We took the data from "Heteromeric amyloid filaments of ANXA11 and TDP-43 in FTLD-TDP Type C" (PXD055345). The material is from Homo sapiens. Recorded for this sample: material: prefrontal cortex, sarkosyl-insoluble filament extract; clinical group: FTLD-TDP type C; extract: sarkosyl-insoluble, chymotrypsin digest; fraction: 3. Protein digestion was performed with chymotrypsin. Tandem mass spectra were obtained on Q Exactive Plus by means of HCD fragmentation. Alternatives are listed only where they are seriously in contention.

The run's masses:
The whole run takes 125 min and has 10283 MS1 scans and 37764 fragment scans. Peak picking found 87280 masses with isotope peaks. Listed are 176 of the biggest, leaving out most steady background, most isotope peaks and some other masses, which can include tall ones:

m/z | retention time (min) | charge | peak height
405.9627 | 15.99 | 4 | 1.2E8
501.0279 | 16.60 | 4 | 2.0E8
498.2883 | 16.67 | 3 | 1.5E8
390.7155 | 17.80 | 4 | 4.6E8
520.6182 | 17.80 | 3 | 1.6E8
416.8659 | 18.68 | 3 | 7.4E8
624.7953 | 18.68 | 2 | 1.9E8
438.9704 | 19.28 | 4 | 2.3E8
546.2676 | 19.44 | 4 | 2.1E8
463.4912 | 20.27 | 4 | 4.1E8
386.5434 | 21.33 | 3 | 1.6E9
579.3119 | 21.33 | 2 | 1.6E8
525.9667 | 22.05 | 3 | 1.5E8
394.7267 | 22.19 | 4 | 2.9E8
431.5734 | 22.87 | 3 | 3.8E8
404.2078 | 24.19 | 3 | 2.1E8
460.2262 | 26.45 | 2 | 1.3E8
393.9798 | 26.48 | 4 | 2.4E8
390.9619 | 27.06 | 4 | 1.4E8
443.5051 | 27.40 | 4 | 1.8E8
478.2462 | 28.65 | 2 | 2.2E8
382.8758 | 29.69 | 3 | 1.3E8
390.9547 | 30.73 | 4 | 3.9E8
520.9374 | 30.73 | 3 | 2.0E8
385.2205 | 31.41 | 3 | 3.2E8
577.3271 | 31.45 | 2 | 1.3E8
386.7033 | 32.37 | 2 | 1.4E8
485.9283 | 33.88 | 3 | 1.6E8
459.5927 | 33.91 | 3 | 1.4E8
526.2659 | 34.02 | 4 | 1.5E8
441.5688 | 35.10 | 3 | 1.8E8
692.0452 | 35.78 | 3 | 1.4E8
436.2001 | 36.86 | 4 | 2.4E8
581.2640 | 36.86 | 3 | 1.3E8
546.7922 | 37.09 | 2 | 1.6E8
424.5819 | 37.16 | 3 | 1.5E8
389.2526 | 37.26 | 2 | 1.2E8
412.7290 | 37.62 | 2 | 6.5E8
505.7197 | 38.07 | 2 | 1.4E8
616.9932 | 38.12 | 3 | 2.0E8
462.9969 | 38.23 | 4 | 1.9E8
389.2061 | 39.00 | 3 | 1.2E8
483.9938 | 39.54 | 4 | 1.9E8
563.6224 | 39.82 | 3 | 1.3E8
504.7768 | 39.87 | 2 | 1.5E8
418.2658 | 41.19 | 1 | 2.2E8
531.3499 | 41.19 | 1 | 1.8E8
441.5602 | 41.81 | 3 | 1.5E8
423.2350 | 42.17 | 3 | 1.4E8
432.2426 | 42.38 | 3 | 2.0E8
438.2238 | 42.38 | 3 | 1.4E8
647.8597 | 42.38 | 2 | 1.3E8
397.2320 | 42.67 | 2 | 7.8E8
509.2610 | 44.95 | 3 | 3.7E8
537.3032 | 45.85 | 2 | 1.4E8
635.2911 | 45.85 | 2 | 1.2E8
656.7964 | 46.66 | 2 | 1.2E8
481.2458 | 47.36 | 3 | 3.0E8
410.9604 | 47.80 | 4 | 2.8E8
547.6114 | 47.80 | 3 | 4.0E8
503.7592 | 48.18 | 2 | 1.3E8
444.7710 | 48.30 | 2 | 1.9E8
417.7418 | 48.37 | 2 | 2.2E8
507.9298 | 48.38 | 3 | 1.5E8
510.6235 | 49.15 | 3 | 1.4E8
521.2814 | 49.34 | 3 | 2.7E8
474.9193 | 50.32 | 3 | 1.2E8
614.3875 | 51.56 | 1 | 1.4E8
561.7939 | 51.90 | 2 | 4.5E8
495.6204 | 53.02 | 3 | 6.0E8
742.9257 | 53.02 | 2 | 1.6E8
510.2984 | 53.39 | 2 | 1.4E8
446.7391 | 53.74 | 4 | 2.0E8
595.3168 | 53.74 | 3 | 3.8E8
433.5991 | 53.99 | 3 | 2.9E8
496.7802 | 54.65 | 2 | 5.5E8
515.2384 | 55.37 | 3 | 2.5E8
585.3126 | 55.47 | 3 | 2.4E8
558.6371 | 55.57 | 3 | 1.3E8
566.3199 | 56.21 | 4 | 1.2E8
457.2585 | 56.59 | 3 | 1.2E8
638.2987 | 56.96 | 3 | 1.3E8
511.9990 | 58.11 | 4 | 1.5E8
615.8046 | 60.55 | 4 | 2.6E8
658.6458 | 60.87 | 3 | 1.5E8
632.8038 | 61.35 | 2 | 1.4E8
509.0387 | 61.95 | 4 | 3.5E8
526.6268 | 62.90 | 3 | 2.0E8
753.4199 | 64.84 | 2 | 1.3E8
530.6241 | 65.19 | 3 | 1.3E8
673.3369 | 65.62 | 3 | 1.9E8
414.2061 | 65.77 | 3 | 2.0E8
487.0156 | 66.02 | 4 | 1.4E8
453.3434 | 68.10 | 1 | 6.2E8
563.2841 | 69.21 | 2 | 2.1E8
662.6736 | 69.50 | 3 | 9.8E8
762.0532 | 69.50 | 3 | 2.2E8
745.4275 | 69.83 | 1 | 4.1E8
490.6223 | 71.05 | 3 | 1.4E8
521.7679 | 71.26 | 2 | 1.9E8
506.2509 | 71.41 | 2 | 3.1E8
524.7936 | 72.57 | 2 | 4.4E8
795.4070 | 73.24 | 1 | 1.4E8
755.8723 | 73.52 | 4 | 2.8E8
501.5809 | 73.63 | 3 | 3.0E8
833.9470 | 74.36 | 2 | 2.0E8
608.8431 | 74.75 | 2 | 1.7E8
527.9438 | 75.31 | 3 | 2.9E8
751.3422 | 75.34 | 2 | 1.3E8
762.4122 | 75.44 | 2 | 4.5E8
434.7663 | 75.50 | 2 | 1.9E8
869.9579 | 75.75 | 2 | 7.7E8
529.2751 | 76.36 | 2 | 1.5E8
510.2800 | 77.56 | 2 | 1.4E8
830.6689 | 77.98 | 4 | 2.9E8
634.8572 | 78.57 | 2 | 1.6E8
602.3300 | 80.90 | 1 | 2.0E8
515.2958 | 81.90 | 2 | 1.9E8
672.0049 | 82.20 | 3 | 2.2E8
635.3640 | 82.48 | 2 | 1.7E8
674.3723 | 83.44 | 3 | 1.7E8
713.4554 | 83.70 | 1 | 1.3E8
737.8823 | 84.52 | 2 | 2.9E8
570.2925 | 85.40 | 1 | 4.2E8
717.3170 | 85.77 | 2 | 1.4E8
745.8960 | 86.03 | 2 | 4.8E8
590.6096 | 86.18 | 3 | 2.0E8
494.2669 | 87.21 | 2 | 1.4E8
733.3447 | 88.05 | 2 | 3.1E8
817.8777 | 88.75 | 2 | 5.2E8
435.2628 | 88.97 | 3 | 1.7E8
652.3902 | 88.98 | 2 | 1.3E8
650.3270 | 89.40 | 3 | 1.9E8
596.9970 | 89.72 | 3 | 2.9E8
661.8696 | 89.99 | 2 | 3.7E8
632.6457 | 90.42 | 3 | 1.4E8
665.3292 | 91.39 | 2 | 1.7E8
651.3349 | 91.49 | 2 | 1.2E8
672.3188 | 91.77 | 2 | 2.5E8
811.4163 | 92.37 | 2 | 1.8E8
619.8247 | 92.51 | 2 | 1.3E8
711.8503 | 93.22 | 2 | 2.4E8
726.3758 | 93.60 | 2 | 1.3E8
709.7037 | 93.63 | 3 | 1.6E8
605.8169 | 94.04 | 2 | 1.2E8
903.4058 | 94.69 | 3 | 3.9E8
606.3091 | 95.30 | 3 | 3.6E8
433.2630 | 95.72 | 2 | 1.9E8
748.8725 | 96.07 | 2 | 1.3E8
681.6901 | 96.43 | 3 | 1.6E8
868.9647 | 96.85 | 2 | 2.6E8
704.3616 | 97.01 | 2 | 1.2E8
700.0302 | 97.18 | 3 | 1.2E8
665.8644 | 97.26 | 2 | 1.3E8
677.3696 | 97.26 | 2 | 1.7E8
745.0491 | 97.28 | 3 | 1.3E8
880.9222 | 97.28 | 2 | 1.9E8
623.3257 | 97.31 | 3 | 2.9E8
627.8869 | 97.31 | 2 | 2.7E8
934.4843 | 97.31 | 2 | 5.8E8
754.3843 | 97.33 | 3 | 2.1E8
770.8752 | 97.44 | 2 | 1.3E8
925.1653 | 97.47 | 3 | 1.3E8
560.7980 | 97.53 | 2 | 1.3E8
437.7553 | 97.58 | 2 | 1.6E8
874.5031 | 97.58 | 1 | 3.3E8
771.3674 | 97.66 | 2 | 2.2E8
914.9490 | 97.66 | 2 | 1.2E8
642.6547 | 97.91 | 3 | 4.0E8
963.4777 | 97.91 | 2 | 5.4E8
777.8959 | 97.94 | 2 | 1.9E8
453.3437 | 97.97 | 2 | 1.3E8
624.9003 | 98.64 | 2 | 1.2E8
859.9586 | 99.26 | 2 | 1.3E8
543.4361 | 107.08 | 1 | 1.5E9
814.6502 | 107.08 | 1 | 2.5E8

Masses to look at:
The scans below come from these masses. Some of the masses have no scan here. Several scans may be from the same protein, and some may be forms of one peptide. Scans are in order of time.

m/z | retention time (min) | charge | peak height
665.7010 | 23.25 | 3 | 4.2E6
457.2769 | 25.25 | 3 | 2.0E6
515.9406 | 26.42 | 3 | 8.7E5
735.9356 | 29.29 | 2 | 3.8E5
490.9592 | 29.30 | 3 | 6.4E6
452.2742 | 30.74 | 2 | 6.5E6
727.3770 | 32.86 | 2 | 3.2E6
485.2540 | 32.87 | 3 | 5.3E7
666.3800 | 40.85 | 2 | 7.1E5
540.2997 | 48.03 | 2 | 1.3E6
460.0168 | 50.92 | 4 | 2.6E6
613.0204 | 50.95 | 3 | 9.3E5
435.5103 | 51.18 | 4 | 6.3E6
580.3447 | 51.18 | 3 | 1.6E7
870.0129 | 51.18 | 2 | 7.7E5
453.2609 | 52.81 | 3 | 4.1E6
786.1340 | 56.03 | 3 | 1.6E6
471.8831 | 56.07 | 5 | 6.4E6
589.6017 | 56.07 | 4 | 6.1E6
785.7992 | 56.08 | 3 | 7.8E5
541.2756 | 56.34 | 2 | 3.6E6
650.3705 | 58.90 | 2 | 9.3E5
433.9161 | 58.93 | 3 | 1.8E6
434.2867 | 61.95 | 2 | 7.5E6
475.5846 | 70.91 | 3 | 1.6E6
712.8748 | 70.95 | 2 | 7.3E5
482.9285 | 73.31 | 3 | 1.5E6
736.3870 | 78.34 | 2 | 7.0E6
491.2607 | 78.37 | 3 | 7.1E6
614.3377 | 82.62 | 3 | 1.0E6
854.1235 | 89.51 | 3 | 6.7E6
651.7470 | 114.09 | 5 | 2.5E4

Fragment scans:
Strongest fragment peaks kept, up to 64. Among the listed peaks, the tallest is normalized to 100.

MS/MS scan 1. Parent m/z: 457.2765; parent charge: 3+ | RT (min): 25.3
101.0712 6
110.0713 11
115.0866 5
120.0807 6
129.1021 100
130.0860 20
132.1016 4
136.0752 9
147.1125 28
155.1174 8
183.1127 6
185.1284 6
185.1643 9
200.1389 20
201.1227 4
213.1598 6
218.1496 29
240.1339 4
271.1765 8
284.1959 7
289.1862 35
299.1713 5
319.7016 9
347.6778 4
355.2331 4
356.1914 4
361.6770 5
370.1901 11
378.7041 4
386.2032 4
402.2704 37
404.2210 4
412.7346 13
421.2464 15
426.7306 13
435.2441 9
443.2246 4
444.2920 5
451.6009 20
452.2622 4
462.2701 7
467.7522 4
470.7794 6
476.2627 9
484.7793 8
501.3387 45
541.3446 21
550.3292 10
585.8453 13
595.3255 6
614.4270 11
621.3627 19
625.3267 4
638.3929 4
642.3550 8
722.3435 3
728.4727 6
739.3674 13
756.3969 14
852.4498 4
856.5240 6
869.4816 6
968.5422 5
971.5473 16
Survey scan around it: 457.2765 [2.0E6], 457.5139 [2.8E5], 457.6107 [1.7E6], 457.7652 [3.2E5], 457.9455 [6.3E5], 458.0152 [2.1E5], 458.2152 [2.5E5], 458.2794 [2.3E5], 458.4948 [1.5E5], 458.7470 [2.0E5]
Sequence: KAAKDGANIVIAAK - confident, 99%
Source protein: Hydroxysteroid dehydrogenase-like protein 2 (HSDL2, Q6YN16)
Fragment ions:
129.1021  y1-H2O
130.0860  y1-NH3
147.1125  y1
183.1127  b2-NH3
185.1284  int(IA)
185.1643  int(IV-CO)
200.1389  b2
201.1227  y2-NH3
213.1598  int(IV)
218.1496  y2
271.1765  b3
284.1959  int(VIA)
289.1862  y3
299.1713  int(ANI)
355.2331  int(VIAA)
356.1914  int(GANI)
370.1901  b8-NH3^2
378.7041  b8^2
386.2032  int(AAKD)
402.2704  y4
426.7306  b9-NH3^2
435.2441  b9^2
451.6009  p-NH3^3
476.2627  b10-NH3^2
484.7793  b10^2
501.3387  y5
550.3292  y11^2
585.8453  y12^2
614.4270  y6
621.3627  y13^2
625.3267  b7-NH3
642.3550  b7
739.3674  b8-NH3
756.3969  b8
852.4498  b9-NH3
856.5240  y9
869.4816  b9
968.5422  b10
971.5473  y10

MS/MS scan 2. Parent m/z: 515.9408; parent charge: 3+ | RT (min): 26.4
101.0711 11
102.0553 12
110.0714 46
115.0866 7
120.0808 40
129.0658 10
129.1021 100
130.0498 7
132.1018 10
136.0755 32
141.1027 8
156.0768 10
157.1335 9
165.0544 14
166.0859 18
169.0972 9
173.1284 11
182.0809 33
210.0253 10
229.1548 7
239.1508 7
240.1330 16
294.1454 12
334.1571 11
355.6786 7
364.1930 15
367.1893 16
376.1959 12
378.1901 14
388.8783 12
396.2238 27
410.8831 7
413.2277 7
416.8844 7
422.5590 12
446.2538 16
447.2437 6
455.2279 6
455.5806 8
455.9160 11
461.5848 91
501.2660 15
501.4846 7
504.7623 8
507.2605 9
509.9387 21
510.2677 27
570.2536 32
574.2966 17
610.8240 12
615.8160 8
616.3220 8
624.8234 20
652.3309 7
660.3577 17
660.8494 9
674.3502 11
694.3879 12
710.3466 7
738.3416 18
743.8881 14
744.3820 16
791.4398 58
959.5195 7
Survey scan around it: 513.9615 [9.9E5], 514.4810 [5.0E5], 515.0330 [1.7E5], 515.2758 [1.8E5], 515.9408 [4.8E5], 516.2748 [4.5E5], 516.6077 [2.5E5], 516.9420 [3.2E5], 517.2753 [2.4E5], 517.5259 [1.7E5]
Sequence: RRC(+57.02)GGPAPGVRTVY - fairly confident, 90%
Source protein: Neurocan core protein (NCAN, O14594)
Fragment ions:
136.0755  imm. Y
182.0809  y1
294.1454  b5^2
334.1571  b6-NH3^2
378.1901  b7^2
396.2238  y7^2
455.2279  b9^2
504.7623  b10^2
509.9387  p-H2O^3
510.2677  p-NH3^3
570.2536  b5-NH3
574.2966  b11-NH3^2
624.8234  b12-NH3^2
674.3502  b13-NH3^2
694.3879  y6
738.3416  b7-NH3
791.4398  y7

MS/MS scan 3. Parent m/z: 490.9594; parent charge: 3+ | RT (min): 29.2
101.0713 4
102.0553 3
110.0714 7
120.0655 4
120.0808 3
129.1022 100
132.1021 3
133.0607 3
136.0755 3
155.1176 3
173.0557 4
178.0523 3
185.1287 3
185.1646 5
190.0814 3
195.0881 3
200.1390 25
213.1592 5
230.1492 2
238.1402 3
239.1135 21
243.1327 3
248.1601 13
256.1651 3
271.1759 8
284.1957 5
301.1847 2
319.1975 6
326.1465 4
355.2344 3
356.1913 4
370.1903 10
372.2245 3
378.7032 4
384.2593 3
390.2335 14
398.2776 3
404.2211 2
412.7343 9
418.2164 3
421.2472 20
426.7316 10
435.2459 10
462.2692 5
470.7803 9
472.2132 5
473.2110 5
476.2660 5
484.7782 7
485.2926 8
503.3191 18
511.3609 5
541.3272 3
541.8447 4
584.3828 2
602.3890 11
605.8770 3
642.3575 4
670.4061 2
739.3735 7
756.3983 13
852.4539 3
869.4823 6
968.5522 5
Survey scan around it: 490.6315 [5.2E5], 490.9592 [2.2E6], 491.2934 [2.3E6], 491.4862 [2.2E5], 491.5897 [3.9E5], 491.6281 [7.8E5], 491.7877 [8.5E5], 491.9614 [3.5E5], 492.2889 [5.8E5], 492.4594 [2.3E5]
Compared with scan 1, this peptide measures about 101.05 Da heavier. The peaks in common include that scan's b3, b7, b8, b8^2, b9, b9^2, b10 and b10^2. Shifted by that mass: that scan's y1 to 248.1601 (y2 here), y2 to 319.1975 (y3 here), y3 to 390.2335 (y4 here), y4 to 503.3191 (y5 here), y5 to 602.3890 (y6 here).
Sequence: KAAKDGANIVIAAKT - confident, 99%
Source protein: Hydroxysteroid dehydrogenase-like protein 2 (HSDL2, Q6YN16)
Fragment ions:
102.0553  y1-H2O
120.0655  y1
173.0557  int(DG)
185.1287  int(IA)
185.1646  int(IV-CO)
200.1390  b2
213.1592  int(IV)
230.1492  y2-H2O
248.1601  y2
256.1651  int(IAA)
271.1759  b3
284.1957  int(VIA)
301.1847  y3-H2O
319.1975  y3
355.2344  int(VIAA)
356.1913  int(GANI)
370.1903  b8-NH3^2
372.2245  y4-H2O
378.7032  b8^2
384.2593  int(IAAK)
390.2335  y4
426.7316  b9-NH3^2
435.2459  b9^2
470.7803  y10-NH3^2
476.2660  b10-NH3^2
484.7782  b10^2
503.3191  y5
541.3272  b11^2
602.3890  y6
642.3575  b7
739.3735  b8-NH3
756.3983  b8
852.4539  b9-NH3
869.4823  b9
968.5522  b10

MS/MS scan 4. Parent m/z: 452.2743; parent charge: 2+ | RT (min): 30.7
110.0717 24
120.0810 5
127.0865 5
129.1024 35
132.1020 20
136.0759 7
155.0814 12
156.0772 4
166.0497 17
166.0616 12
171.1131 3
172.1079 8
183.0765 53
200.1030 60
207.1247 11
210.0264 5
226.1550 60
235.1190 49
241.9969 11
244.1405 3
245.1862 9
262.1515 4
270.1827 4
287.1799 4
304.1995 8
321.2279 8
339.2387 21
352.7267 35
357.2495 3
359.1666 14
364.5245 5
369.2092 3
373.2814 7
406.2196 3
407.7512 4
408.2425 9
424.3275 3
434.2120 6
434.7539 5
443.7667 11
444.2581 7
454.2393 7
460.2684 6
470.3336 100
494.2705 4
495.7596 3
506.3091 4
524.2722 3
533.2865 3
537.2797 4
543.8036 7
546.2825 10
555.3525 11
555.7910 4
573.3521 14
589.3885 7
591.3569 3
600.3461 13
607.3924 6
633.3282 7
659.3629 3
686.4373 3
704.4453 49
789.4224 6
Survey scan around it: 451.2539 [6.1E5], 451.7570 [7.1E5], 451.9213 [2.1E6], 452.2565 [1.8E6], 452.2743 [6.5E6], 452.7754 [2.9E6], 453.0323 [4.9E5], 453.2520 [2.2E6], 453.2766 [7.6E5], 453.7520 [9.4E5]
Sequence: AQPHPKLL - confident, 99%
Source protein: Hydroxysteroid dehydrogenase-like protein 2 (HSDL2, Q6YN16)
Fragment ions:
110.0717  imm. H
132.1020  y1
172.1079  a2
183.0765  b2-NH3
200.1030  b2
207.1247  int(PH-CO)
226.1550  int(PK)
235.1190  int(PH)
245.1862  y2
304.1995  y5^2
339.2387  int(PKL)
352.7267  y6^2
373.2814  y3
406.2196  a4
408.2425  y7-NH3^2
434.2120  b4
460.2684  int(PHPK)
470.3336  y4
573.3521  int(PHPKL)
607.3924  y5
659.3629  b6
704.4453  y6

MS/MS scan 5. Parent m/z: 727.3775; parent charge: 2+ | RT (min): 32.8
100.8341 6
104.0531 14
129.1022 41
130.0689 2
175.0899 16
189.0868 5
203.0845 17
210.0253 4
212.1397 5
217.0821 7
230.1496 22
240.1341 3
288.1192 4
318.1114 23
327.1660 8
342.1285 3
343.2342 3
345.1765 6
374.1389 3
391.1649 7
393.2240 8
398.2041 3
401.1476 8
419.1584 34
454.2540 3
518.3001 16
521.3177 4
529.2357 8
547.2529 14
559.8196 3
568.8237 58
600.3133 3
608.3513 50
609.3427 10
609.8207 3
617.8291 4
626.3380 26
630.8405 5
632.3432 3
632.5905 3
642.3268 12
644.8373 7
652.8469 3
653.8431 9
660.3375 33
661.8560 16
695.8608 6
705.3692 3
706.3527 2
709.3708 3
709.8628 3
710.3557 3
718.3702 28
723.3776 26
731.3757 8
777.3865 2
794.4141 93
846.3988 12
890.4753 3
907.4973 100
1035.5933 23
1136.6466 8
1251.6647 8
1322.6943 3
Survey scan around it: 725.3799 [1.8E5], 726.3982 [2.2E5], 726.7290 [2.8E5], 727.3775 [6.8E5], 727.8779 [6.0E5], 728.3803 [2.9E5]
Sequence: MADTKIADSKRAF - confident, 99%
Source protein: Flotillin-2 (FLOT2, Q14254)
Fragment ions:
104.0531  imm. M
175.0899  a2
189.0868  int(DT-CO)
203.0845  b2
212.1397  int(TK-H2O)
217.0821  int(DT)
230.1496  int(TK)
288.1192  int(ADT)
318.1114  b3
327.1660  int(DTK-H2O)
343.2342  int(TKI)
345.1765  int(DTK)
391.1649  a4
393.2240  y3
401.1476  b4-H2O
419.1584  b4
454.2540  y8^2
518.3001  y9^2
521.3177  y4
547.2529  b5
559.8196  y10-H2O^2
568.8237  y10^2
600.3133  b11-H2O^2
608.3513  y5
617.8291  y11-NH3^2
626.3380  y11^2
632.3432  a6
642.3268  b6-H2O
644.8373  b12^2
652.8469  y12-H2O^2
660.3375  b6
661.8560  y12^2
705.3692  y6-H2O
706.3527  y6-NH3
718.3702  p-H2O^2
723.3776  y6
731.3757  b7
777.3865  y7-NH3
794.4141  y7
846.3988  b8
890.4753  y8-NH3
907.4973  y8
1035.5933  y9
1136.6466  y10
1251.6647  y11
1322.6943  y12

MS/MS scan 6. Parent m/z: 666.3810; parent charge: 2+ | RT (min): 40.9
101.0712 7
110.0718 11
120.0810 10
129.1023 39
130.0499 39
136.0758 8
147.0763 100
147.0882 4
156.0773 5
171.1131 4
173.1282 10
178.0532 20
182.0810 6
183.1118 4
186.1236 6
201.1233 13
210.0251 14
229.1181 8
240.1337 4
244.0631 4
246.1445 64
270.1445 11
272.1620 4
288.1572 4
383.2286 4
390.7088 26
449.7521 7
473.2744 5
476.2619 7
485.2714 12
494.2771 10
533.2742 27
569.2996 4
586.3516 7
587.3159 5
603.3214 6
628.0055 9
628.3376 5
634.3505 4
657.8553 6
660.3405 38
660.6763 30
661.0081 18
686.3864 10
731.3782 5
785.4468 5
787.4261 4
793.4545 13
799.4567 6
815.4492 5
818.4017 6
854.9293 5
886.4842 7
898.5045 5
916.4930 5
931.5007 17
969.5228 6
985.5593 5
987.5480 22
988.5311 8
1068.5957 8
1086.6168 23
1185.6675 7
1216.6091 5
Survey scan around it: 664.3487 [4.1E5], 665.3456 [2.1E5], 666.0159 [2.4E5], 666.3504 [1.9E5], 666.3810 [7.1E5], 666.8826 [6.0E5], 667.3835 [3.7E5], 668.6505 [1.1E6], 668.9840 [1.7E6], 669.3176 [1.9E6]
Sequence: LSSLGKTQTAVVQ - confident, 99%
Source protein: Flotillin-2 (FLOT2, Q14254)
Fragment ions:
101.0712  imm. Q
130.0499  y1-NH3
147.0763  y1
171.1131  int(LG)
173.1282  a2
183.1118  b2-H2O
186.1236  int(GK)
201.1233  b2
229.1181  y2-NH3
246.1445  y2
270.1445  b3-H2O
272.1620  int(TAV)
288.1572  b3
383.2286  b4-H2O
449.7521  b9-H2O^2
485.2714  b10-H2O^2
494.2771  b10^2
586.3516  b6
628.3376  y6-NH3
815.4492  b8
898.5045  b9-H2O
969.5228  b10-H2O
987.5480  b10
1068.5957  b11-H2O
1086.6168  b11
1185.6675  b12

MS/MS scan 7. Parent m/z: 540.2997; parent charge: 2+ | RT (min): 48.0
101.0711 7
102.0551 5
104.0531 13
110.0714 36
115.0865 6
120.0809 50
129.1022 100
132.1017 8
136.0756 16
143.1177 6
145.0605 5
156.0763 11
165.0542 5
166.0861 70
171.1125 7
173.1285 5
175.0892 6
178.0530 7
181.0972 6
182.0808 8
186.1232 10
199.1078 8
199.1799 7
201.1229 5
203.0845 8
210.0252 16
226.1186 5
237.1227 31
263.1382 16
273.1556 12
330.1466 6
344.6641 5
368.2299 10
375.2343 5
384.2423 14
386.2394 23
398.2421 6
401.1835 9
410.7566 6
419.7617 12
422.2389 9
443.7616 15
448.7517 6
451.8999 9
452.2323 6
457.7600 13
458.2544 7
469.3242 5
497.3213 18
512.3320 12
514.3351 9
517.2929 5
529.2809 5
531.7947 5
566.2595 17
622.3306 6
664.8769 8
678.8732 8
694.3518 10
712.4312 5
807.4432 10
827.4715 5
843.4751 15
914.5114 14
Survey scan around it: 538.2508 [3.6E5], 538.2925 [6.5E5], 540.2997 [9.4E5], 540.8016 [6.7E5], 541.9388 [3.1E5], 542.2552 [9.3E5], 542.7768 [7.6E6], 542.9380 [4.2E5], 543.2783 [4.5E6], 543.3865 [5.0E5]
Sequence: SGKLKPTMAF - confident, 99%
Source protein: Hydroxysteroid dehydrogenase-like protein 2 (HSDL2, Q6YN16)
Fragment ions:
104.0531  imm. M
120.0809  imm. F
145.0605  b2
166.0861  y1
171.1125  int(PT-CO)
175.0892  int(MA-CO)
181.0972  int(PT-H2O)
186.1232  int(GK)
199.1078  int(PT)
203.0845  int(MA)
237.1227  y2
273.1556  b3
330.1466  int(PTM)
368.2299  b4-H2O
386.2394  b4
401.1835  int(PTMA)
422.2389  b8^2
448.7517  b9-H2O^2
457.7600  b9^2
514.3351  b5
566.2595  y5
694.3518  y6
712.4312  b7
807.4432  y7
843.4751  b8
914.5114  b9

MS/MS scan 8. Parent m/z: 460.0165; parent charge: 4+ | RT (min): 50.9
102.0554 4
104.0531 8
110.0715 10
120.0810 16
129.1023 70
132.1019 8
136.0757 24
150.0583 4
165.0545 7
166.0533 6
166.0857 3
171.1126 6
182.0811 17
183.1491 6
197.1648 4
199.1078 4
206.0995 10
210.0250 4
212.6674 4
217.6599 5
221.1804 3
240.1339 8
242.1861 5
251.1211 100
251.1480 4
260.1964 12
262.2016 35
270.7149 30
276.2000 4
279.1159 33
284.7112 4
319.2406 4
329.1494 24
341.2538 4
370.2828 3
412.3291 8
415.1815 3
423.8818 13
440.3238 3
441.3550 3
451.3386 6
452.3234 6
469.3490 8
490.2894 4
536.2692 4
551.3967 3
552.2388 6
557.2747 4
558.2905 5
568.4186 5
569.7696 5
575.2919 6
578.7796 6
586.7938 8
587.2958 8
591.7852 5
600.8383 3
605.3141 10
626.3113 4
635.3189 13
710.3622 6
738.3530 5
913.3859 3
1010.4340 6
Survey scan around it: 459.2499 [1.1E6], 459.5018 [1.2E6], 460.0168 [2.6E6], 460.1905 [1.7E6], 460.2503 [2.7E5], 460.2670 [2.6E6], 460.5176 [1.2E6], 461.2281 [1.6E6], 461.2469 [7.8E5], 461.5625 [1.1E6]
Sequence: KLKVVPTTDHIDTEKL - confident, 99%
Source protein: TIP41-like protein (TIPRL, O75663)
Fragment ions:
102.0554  imm. E
110.0715  imm. H
132.1019  y1
242.1861  b2
260.1964  y2
276.2000  b5-NH3^2
284.7112  b5^2
341.2538  int(LKV)
370.2828  b3
415.1815  int(PTTD)
423.8818  y11^3
440.3238  int(LKVV)
441.3550  a4
451.3386  b4-H2O
452.3234  b4-NH3
469.3490  b4
490.2894  y4
536.2692  y9^2
551.3967  b5-NH3
552.2388  int(PTTDH)
568.4186  b5
586.7938  y10^2
587.2958  y10^2 iso1
605.3141  y5
626.3113  y11-H2O^2
635.3189  y11^2

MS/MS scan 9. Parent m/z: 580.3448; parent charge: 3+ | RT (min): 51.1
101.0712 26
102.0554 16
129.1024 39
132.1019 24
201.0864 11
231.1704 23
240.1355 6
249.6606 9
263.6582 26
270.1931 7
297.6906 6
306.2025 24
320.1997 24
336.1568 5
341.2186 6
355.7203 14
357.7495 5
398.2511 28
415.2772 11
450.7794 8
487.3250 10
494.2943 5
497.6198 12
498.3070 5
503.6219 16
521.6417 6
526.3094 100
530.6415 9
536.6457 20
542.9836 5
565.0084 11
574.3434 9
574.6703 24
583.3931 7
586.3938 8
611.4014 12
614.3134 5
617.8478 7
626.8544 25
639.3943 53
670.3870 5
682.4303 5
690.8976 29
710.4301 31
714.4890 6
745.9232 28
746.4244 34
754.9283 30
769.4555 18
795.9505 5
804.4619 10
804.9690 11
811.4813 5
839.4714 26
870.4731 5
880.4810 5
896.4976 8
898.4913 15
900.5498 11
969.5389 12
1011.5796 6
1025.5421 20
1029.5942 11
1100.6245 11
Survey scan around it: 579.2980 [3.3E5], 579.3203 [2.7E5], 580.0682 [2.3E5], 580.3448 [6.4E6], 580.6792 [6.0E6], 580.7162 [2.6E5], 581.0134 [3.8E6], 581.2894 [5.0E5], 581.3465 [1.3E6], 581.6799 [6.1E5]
Sequence: RIQQIAEGEKVKQVL - confident, 99%
Source protein: Flotillin-2 (FLOT2, Q14254)
Fragment ions:
101.0712  imm. Q
102.0554  imm. E
132.1019  y1
201.0864  int(AE)
231.1704  y2
263.6582  b4^2
270.1931  b2
320.1997  b5^2
341.2186  y3-H2O
355.7203  b6^2
357.7495  y6^2
398.2511  b3
450.7794  y8^2
487.3250  y4
526.3094  b4
574.3434  p-H2O^3
574.6703  p-NH3^3
586.3938  y5
611.4014  a5
617.8478  b11-H2O^2
626.8544  b11^2
639.3943  b5
690.8976  b12^2
710.4301  b6
714.4890  y6
745.9232  b13-H2O^2
746.4244  b13-NH3^2
754.9283  b13^2
795.9505  b14-NH3^2
804.4619  b14^2
804.9690  b14^2 iso1
811.4813  a7
839.4714  b7
896.4976  b8
900.5498  y8
1011.5796  y9-H2O
1025.5421  b9
1029.5942  y9
1100.6245  y10

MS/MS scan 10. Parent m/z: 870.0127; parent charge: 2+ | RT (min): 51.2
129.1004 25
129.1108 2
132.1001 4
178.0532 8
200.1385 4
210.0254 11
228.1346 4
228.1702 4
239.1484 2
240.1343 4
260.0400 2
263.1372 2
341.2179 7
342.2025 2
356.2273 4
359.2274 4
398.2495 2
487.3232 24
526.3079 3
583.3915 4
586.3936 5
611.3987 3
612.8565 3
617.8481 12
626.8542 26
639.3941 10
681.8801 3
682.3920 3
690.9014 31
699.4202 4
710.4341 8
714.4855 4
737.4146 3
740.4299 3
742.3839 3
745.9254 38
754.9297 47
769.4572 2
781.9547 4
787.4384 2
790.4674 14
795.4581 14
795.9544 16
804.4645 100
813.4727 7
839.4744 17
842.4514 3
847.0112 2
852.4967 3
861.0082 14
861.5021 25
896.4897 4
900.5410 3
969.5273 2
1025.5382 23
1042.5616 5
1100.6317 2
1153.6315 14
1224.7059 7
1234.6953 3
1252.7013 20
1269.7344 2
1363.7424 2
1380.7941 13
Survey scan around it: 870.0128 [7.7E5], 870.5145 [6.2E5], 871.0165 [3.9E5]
The same neutral mass as scan 9, in a different charge state and at about the same time. Shared peaks include scan 9's b13^2, b14^2, y1, y4, y5, y6, y8 and y10.
Sequence: RIQQIAEGEKVKQVL - confident, 99%
Source protein: Flotillin-2 (FLOT2, Q14254)
Fragment ions:
132.1001  y1
200.1385  int(QV-CO)
228.1346  int(QV)
228.1702  int(KV)
341.2179  y3-H2O
342.2025  y3-NH3
356.2273  int(VKQ)
359.2274  y3
398.2495  b3
487.3232  y4
526.3079  b4
586.3936  y5
611.3987  a5
617.8481  b11-H2O^2
626.8542  b11^2
639.3941  b5
682.3920  b12-NH3^2
690.9014  b12^2
710.4341  b6
714.4855  y6
745.9254  b13-H2O^2
754.9297  b13^2
795.4581  b14-H2O^2
795.9544  b14-NH3^2
804.4645  b14^2
839.4744  b7
861.0082  p-H2O^2
861.5021  p-NH3^2
896.4897  b8
900.5410  y8
1025.5382  b9
1100.6317  y10
1153.6315  b10
1224.7059  a11
1234.6953  b11-H2O
1252.7013  b11
1380.7941  b12

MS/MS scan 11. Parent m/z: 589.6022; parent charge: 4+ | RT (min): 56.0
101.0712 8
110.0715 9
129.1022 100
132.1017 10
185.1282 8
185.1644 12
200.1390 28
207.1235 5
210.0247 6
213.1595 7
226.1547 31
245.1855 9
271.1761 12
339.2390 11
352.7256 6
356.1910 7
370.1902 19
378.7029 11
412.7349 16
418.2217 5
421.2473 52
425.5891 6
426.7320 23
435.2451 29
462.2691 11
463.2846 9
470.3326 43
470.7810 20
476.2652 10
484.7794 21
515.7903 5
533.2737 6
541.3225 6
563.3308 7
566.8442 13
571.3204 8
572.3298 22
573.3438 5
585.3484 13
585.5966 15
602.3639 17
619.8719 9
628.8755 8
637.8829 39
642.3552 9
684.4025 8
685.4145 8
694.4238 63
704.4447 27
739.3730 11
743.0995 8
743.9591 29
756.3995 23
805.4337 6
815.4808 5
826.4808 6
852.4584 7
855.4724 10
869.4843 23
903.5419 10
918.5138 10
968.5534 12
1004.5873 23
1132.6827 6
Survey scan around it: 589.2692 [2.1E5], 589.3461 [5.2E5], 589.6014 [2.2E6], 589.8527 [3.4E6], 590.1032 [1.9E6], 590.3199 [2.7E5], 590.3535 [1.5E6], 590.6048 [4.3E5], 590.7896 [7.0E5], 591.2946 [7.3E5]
Compared with scan 3, this peptide measures about 884.52 Da heavier. The peaks in common include scan 3's b7, b8, b8^2, b9, b9^2, b10, b10^2 and b11^2. Shifted by that mass: scan 3's y1 to 1004.5873 (y9 here), y2 to 1132.6827 (y10 here).
Sequence: KAAKDGANIVIAAKTAQPHPKLL - confident, 99%
Source protein: Hydroxysteroid dehydrogenase-like protein 2 (HSDL2, Q6YN16)
Fragment ions:
101.0712  imm. Q
110.0715  imm. H
132.1017  y1
185.1282  int(IA)
185.1644  int(IV-CO)
200.1390  b2
213.1595  int(IV)
226.1547  int(PK)
245.1855  y2
271.1761  b3
339.2390  int(PKL)
352.7256  y6^2
356.1910  int(GANI)
370.1902  b8-NH3^2
378.7029  b8^2
425.5891  y12^3
426.7320  b9-NH3^2
435.2451  b9^2
463.2846  y13^3
470.3326  y4
476.2652  b10-NH3^2
484.7794  b10^2
541.3225  b11^2
566.8442  y10^2
571.3204  b6
585.3484  p-NH3^4
585.5966  p-NH3^4 iso1
602.3639  y11^2
628.8755  y12-H2O^2
637.8829  y12^2
642.3552  b7
685.4145  y13-H2O^2
694.4238  y13^2
704.4447  y6
739.3730  b8-NH3
743.0995  y22^3
743.9591  y14^2
756.3995  b8
815.4808  y7-NH3
826.4808  b17^2
852.4584  b9-NH3
869.4843  b9
903.5419  y8
968.5534  b10
1004.5873  y9
1132.6827  y10

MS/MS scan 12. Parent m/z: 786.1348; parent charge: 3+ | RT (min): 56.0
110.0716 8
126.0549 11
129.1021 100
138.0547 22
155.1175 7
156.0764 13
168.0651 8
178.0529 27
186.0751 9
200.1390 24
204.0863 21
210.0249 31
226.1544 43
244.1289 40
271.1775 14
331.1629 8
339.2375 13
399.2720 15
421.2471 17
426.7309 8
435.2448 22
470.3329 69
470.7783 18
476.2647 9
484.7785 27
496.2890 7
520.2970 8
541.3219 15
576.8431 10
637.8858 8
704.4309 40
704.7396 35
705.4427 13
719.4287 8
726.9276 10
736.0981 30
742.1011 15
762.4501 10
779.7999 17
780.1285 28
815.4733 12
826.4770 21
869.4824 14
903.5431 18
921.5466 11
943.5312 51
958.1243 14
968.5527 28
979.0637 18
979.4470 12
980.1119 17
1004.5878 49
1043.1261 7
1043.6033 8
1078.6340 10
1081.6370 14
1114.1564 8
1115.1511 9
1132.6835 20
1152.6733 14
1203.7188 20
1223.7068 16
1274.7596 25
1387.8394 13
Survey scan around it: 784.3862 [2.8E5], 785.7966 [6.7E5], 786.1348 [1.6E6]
Sequence: KAAKDGANIVIAAKTAQPHPKLL at M+1 - confident, 99%
Source protein: Hydroxysteroid dehydrogenase-like protein 2 (HSDL2, Q6YN16)
Fragment ions:
110.0716  imm. H
200.1390  b2
226.1544  int(PK)
244.1289  int(KD)
271.1775  b3
339.2375  int(PKL)
399.2720  b4
426.7309  b9-NH3^2
435.2448  b9^2
470.3329  y4
476.2647  b10-NH3^2
484.7785  b10^2
496.2890  b5-H2O
541.3219  b11^2
576.8431  b12^2
637.8858  y12^2
726.9276  b15^2
762.4501  b16^2
779.7999  p-H2O^3
780.1285  p-NH3^3
815.4733  y7-NH3
826.4770  b17^2
869.4824  b9
903.5431  y8
921.5466  y18^2
943.5312  b19^2
968.5527  b10
979.0637  y19^2
1004.5878  y9
1078.6340  y21^2
1081.6370  b11
1114.1564  y22^2
1132.6835  y10
1152.6733  b12
1203.7188  y11
1223.7068  b13
1274.7596  y12
1387.8394  y13

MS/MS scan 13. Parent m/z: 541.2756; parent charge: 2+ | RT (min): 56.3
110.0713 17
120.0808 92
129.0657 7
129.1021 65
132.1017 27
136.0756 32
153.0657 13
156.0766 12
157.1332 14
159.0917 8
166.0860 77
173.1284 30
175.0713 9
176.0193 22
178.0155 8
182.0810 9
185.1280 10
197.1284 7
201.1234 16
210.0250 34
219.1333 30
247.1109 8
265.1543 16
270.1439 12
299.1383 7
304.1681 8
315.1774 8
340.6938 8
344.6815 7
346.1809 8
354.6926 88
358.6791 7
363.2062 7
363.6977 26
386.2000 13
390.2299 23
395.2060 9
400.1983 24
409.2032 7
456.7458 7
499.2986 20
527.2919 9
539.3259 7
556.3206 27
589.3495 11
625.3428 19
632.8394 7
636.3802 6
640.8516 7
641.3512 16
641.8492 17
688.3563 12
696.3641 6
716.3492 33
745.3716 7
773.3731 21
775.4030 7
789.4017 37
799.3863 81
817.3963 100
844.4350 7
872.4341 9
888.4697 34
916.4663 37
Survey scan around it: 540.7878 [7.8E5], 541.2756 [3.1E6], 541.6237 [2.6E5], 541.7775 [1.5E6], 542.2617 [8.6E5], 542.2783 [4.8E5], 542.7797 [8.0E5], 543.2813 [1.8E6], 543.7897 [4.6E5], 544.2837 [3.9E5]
Sequence: TGRLAGC(+57.02)TVF - confident, 99%
Source protein: Hydroxysteroid dehydrogenase-like protein 2 (HSDL2, Q6YN16)
Fragment ions:
120.0808  imm. F
166.0860  y1
265.1543  y2
315.1774  b3
358.6791  b7^2
400.1983  b8-H2O^2
409.2032  b8^2
499.2986  b5
556.3206  b6
688.3563  a7
716.3492  b7
789.4017  a8
799.3863  b8-H2O
817.3963  b8
888.4697  a9
916.4663  b9

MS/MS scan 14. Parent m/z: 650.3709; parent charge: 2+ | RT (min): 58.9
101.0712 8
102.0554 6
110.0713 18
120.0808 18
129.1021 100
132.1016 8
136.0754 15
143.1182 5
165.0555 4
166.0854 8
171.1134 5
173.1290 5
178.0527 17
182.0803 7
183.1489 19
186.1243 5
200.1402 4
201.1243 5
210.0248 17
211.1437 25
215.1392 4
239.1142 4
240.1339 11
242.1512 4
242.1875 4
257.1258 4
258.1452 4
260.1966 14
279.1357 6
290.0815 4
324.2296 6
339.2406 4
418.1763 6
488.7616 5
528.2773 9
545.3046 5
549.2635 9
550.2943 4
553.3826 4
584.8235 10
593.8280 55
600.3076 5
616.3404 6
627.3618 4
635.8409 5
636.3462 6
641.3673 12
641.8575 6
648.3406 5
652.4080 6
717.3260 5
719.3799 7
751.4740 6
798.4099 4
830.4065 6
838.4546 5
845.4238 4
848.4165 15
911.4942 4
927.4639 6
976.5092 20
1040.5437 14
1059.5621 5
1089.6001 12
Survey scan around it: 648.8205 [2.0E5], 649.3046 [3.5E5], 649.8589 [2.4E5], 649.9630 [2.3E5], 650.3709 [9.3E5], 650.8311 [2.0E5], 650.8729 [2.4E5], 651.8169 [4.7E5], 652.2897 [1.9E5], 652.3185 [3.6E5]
Sequence: LPIKEAVC(+57.02)EKL - confident, 99%
Source protein: TIP41-like protein (TIPRL, O75663)
Fragment ions:
102.0554  imm. E
132.1016  y1
143.1182  int(AV-CO)
171.1134  int(AV)
183.1489  a2
211.1437  b2
240.1339  int(KE-H2O)
242.1875  y2-H2O
258.1452  int(KE)
260.1966  y2
290.0815  int(C(+57.02)E)
324.2296  b3
339.2406  int(PIK)
418.1763  int(C(+57.02)EK)
488.7616  y8^2
545.3046  y9^2
549.2635  y4
584.8235  b10^2
593.8280  y10^2
641.3673  p-H2O^2
641.8575  p-NH3^2
648.3406  y5
652.4080  b6
719.3799  y6
751.4740  b7
830.4065  y7-H2O
848.4165  y7
911.4942  b8
976.5092  y8
1040.5437  b9
1089.6001  y9

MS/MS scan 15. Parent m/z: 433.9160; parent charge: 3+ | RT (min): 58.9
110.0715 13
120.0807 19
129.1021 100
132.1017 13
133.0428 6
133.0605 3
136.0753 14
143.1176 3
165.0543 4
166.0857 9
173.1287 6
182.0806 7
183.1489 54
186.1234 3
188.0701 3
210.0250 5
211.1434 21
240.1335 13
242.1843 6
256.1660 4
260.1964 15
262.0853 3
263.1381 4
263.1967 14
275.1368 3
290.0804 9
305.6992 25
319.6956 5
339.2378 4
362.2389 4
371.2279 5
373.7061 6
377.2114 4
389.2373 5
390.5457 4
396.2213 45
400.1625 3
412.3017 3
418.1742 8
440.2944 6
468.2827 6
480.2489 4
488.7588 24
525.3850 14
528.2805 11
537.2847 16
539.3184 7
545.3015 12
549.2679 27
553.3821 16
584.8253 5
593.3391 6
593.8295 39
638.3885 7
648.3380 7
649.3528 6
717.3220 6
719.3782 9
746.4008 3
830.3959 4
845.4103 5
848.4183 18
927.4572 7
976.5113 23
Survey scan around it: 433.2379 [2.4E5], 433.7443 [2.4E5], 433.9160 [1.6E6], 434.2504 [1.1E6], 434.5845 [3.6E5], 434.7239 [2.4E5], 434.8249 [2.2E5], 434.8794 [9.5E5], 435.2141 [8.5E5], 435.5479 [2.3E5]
Same neutral mass as scan 14, at another charge and at about the same time. The peaks in common include scan 14's y4, y5, y6, y7, y8, y8^2, y9^2 and y10^2.
Sequence: LPIKEAVC(+57.02)EKL - confident, 99%
Source protein: TIP41-like protein (TIPRL, O75663)
Fragment ions:
132.1017  y1
133.0428  imm. C(cam)
183.1489  a2
211.1434  b2
242.1843  y2-H2O
260.1964  y2
275.1368  y4^2
339.2378  int(PIK)
371.2279  y3-H2O
389.2373  y3
396.2213  y10^3
400.1625  int(C(+57.02)EK-H2O)
418.1742  int(C(+57.02)EK)
468.2827  int(PIKE)
480.2489  y8-NH3^2
488.7588  y8^2
539.3184  int(PIKEA)
545.3015  y9^2
549.2679  y4
584.8253  b10^2
593.8295  y10^2
638.3885  int(PIKEAV)
648.3380  y5
719.3782  y6
848.4183  y7
976.5113  y8

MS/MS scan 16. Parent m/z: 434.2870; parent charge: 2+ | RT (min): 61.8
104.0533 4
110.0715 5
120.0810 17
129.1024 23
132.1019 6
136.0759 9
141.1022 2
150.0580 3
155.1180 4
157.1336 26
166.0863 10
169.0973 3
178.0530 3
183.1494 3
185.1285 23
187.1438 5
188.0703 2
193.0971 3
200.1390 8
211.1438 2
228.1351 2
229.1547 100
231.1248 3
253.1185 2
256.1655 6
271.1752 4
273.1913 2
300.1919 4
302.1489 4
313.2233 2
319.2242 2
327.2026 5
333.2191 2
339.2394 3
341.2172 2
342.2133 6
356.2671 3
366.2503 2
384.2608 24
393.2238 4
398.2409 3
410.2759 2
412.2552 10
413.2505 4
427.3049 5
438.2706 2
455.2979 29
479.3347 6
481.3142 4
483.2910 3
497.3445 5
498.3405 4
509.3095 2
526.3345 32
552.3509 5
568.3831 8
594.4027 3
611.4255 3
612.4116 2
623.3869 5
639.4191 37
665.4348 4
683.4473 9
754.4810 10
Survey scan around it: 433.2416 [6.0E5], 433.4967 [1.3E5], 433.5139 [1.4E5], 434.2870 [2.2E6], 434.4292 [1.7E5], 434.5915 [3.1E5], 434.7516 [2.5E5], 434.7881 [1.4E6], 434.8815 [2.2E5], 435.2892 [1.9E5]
Sequence: IAAKIAAPL - confident, 99%
Source protein: Flotillin-2 (FLOT2, Q14254)
Fragment ions:
132.1019  y1
141.1022  int(AP-CO)
157.1336  a2
169.0973  int(AP)
185.1285  b2
200.1390  int(AK)
211.1438  y2-H2O
229.1547  y2
256.1655  b3
271.1752  int(AAK)
300.1919  y3
313.2233  int(AKI)
356.2671  a4
366.2503  b4-H2O
384.2608  b4
479.3347  b5-H2O
497.3445  b5
568.3831  b6
611.4255  a7
612.4116  y6
639.4191  b7
683.4473  y7
754.4810  y8

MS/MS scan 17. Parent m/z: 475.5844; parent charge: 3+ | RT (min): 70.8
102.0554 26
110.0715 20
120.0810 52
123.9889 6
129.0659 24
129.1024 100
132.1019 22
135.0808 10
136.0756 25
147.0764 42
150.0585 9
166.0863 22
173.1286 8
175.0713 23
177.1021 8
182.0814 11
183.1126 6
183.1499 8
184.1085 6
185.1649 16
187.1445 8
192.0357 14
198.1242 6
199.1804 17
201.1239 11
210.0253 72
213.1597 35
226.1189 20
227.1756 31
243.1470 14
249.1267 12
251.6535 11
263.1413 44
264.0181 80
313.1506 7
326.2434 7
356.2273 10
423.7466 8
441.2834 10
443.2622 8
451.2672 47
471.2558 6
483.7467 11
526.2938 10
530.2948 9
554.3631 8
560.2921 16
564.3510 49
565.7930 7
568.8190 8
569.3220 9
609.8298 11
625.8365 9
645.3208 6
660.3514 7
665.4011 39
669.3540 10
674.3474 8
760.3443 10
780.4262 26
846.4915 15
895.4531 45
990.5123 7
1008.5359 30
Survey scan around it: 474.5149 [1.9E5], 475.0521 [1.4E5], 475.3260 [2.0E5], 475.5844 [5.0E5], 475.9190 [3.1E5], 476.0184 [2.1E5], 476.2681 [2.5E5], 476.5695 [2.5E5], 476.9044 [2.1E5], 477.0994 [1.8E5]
Sequence: SSNKIDDTIRYL - confident, 99%
Source protein: WD repeat-containing protein 82 (WDR82, Q6UXN9)
Fragment ions:
132.1019  y1
136.0756  imm. Y
147.0764  a2
175.0713  b2
356.2273  int(NKI)
443.2622  int(SNKI)
451.2672  y3
471.2558  int(NKID)
530.2948  b5
564.3510  y4
565.7930  b10^2
568.8190  y9^2
569.3220  y9^2 iso1
625.8365  y10^2
645.3208  b6
660.3514  y11-H2O^2
665.4011  y5
669.3540  y11^2
760.3443  b7
780.4262  y6
895.4531  y7
1008.5359  y8

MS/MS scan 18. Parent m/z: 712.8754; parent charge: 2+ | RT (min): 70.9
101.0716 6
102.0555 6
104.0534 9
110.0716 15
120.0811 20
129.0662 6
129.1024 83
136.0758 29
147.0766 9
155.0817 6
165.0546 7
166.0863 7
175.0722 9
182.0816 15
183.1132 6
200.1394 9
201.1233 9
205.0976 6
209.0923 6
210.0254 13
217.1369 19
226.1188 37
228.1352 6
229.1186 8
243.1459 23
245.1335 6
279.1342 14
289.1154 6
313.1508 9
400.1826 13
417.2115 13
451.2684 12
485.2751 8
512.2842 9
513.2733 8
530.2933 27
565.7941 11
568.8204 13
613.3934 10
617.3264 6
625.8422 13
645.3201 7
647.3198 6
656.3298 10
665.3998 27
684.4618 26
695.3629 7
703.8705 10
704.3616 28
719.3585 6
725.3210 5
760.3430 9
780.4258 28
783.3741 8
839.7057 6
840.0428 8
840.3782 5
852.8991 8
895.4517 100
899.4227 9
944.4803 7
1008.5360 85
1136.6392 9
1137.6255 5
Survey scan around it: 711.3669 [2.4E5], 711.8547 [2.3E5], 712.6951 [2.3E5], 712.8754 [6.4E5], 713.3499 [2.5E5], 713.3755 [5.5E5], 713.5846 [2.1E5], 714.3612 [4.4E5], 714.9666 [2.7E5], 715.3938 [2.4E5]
The same neutral mass as scan 17, in a different charge state and at about the same time. Recurring here: that scan's b10^2, y3, y5, y6, y7, y8, y9^2 and y10^2.
Sequence: SSNKIDDTIRYL - confident, 99%
Source protein: WD repeat-containing protein 82 (WDR82, Q6UXN9)
Fragment ions:
136.0758  imm. Y
147.0766  a2
175.0722  b2
201.1233  int(ID-CO)
229.1186  int(ID)
243.1459  int(NK)
289.1154  b3
400.1826  b4-NH3
417.2115  b4
451.2684  y3
512.2842  b5-H2O
513.2733  b5-NH3
530.2933  b5
565.7941  b10^2
568.8204  y9^2
617.3264  y10-NH3^2
625.8422  y10^2
645.3201  b6
647.3198  b11^2
665.3998  y5
703.8705  p-H2O^2
704.3616  p-NH3^2
760.3430  b7
780.4258  y6
895.4517  y7
1008.5360  y8
1136.6392  y9

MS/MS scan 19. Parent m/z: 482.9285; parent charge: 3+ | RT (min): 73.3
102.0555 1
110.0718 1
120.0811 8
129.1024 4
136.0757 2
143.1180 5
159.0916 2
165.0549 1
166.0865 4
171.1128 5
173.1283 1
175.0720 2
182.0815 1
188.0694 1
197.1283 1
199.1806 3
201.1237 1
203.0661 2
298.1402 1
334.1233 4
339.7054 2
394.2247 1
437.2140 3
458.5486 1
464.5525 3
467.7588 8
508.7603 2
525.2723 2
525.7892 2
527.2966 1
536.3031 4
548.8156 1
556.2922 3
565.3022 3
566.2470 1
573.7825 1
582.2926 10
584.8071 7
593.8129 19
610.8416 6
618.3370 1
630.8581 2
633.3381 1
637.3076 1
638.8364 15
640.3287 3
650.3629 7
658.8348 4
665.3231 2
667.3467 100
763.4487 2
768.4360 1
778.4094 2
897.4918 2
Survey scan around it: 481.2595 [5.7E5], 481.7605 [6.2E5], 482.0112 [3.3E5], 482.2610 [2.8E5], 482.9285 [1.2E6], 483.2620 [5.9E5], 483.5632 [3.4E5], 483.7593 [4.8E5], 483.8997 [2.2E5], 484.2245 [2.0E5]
Sequence: IGLNDRIVERDF - confident, 99%
Source protein: Neurocan core protein (NCAN, O14594)
Fragment ions:
102.0555  imm. E
120.0811  imm. F
143.1180  a2
166.0865  y1
171.1128  b2
437.2140  y3
467.7588  y7^2
525.2723  y8^2
573.7825  y9-NH3^2
582.2926  y9^2
638.8364  y10^2
658.8348  y11-NH3^2
665.3231  y5
667.3467  y11^2
778.4094  y6

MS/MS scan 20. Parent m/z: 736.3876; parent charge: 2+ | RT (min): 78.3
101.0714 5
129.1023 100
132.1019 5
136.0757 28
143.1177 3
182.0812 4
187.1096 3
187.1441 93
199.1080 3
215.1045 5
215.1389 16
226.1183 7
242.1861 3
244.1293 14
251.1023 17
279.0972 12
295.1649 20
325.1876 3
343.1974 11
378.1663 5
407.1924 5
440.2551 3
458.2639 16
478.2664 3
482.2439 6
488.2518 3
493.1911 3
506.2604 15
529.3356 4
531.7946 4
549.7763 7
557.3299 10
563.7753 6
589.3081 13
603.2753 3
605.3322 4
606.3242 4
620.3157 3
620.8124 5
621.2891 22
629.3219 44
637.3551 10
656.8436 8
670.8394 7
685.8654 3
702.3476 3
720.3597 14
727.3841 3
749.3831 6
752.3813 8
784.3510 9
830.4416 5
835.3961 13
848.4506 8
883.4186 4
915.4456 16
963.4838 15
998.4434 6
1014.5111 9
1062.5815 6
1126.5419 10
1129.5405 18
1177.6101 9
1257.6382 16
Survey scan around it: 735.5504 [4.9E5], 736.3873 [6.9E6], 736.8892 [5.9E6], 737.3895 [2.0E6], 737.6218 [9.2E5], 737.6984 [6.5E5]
Sequence: TIKDVYDKVDYL - confident, 99%
Source protein: Flotillin-2 (FLOT2, Q14254)
Fragment ions:
132.1019  y1
136.0757  imm. Y
187.1096  int(DV-CO)
187.1441  a2
215.1045  int(DV)
215.1389  b2
242.1861  int(IK)
244.1293  int(KD)
251.1023  int(YD-CO)
279.0972  int(YD)
295.1649  y2
343.1974  int(KDV)
378.1663  int(DVY)
407.1924  int(YDK)
440.2551  b4-H2O
458.2639  b4
493.1911  int(DVYD)
506.2604  int(KDVY)
529.3356  a5
531.7946  b9^2
557.3299  b5
589.3081  b10^2
620.3157  y10-H2O^2
620.8124  y10-NH3^2
629.3219  y10^2
637.3551  y5
670.8394  b11^2
685.8654  y11^2
727.3841  p-H2O^2
752.3813  y6
915.4456  y7
1014.5111  y8
1062.5815  b9
1129.5405  y9
1177.6101  b10
1257.6382  y10

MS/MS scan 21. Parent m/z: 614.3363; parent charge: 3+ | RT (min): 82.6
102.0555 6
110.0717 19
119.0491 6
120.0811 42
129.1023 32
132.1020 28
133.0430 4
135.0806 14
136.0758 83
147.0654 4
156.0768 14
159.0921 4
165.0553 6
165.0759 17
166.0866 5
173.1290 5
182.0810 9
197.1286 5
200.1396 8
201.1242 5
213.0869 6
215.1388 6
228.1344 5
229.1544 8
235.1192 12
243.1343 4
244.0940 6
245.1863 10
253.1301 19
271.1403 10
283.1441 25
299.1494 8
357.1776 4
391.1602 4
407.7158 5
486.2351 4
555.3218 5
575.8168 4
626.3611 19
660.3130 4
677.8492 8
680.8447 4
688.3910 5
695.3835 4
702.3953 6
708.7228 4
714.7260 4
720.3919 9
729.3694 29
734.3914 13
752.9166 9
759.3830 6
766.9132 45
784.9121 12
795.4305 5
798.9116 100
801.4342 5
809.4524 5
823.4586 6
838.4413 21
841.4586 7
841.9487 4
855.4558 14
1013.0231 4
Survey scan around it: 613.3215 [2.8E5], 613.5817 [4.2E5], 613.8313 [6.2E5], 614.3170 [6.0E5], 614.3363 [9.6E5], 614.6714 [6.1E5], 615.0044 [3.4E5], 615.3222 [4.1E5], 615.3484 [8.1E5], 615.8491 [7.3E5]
Sequence: VREVAAPDVGRM(+15.99)GIEIL - confident, 99%
Source protein: Flotillin-2 (FLOT2, Q14254)
Fragment ions:
102.0555  imm. E
120.0811  b2-NH3^2
132.1020  y1
245.1863  y2
555.3218  b5
575.8168  b11^2
626.3611  b6
677.8492  b13^2
734.3914  b14^2
798.9116  b15^2
838.4413  b8
855.4558  b16^2

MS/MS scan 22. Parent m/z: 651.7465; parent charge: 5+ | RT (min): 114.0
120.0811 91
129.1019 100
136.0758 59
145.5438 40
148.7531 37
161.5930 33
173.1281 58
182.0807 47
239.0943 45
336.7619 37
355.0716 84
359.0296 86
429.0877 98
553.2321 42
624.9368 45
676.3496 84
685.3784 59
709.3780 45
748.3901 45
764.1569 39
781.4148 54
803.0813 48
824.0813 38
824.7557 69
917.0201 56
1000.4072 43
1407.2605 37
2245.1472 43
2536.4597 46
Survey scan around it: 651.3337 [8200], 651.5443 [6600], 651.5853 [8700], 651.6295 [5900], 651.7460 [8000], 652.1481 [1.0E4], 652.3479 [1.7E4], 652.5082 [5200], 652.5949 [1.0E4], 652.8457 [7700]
Sequence: no reliable match

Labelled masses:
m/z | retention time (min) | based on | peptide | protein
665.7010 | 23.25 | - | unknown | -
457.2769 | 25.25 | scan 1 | KAAKDGANIVIAAK | HSDL2
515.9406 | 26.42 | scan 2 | RRC(+57.02)GGPAPGVRTVY | NCAN
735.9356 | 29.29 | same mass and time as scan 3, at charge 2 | KAAKDGANIVIAAKT | HSDL2
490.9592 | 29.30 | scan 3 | KAAKDGANIVIAAKT | HSDL2
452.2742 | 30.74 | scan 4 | AQPHPKLL | HSDL2
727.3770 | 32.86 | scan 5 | MADTKIADSKRAF | FLOT2
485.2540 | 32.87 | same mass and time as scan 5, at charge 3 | MADTKIADSKRAF | FLOT2
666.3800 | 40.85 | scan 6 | LSSLGKTQTAVVQ | FLOT2
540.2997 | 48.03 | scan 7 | SGKLKPTMAF | HSDL2
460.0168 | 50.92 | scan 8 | KLKVVPTTDHIDTEKL | TIPRL
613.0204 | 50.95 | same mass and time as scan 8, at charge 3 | KLKVVPTTDHIDTEKL | TIPRL
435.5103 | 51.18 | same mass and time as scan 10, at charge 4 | RIQQIAEGEKVKQVL | FLOT2
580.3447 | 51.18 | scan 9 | RIQQIAEGEKVKQVL | FLOT2
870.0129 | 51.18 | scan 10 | RIQQIAEGEKVKQVL | FLOT2
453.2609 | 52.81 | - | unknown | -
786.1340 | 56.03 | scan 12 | KAAKDGANIVIAAKTAQPHPKLL at M+1 | HSDL2
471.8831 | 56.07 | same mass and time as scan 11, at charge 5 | KAAKDGANIVIAAKTAQPHPKLL | HSDL2
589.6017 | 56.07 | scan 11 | KAAKDGANIVIAAKTAQPHPKLL | HSDL2
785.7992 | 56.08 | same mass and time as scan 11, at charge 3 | KAAKDGANIVIAAKTAQPHPKLL | HSDL2
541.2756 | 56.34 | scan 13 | TGRLAGC(+57.02)TVF | HSDL2
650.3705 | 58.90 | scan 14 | LPIKEAVC(+57.02)EKL | TIPRL
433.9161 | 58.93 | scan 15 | LPIKEAVC(+57.02)EKL | TIPRL
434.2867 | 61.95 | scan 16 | IAAKIAAPL | FLOT2
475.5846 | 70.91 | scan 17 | SSNKIDDTIRYL | WDR82
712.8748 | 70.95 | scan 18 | SSNKIDDTIRYL | WDR82
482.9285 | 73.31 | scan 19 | IGLNDRIVERDF | NCAN
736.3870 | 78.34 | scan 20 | TIKDVYDKVDYL | FLOT2
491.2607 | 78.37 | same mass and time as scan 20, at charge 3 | TIKDVYDKVDYL | FLOT2
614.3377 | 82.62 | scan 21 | VREVAAPDVGRM(+15.99)GIEIL | FLOT2
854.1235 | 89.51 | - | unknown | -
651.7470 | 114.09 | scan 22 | unknown | -

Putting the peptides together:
- Scans 1, 3, 4, 7, 11, 12 and 13: 6 peptides of Hydroxysteroid dehydrogenase-like protein 2 (HSDL2, Q6YN16). These scans cover residues 5-14, 29-51 and 381-390 of its 418 residues.
- Scans 2 and 19: 2 peptides of Neurocan core protein (NCAN, O14594). These scans cover residues 323-336 and 1145-1156 of its 1321 residues.
- Scans 5, 6, 9, 10, 16, 20 and 21: 6 peptides of Flotillin-2 (FLOT2, Q14254). These scans cover residues 134-150, 153-176, 207-219, 296-310 and 367-375 of its 428 residues.
- Scans 8, 14 and 15: 2 peptides of TIP41-like protein (TIPRL, O75663). These scans cover residues 126-141 and 242-252 of its 272 residues.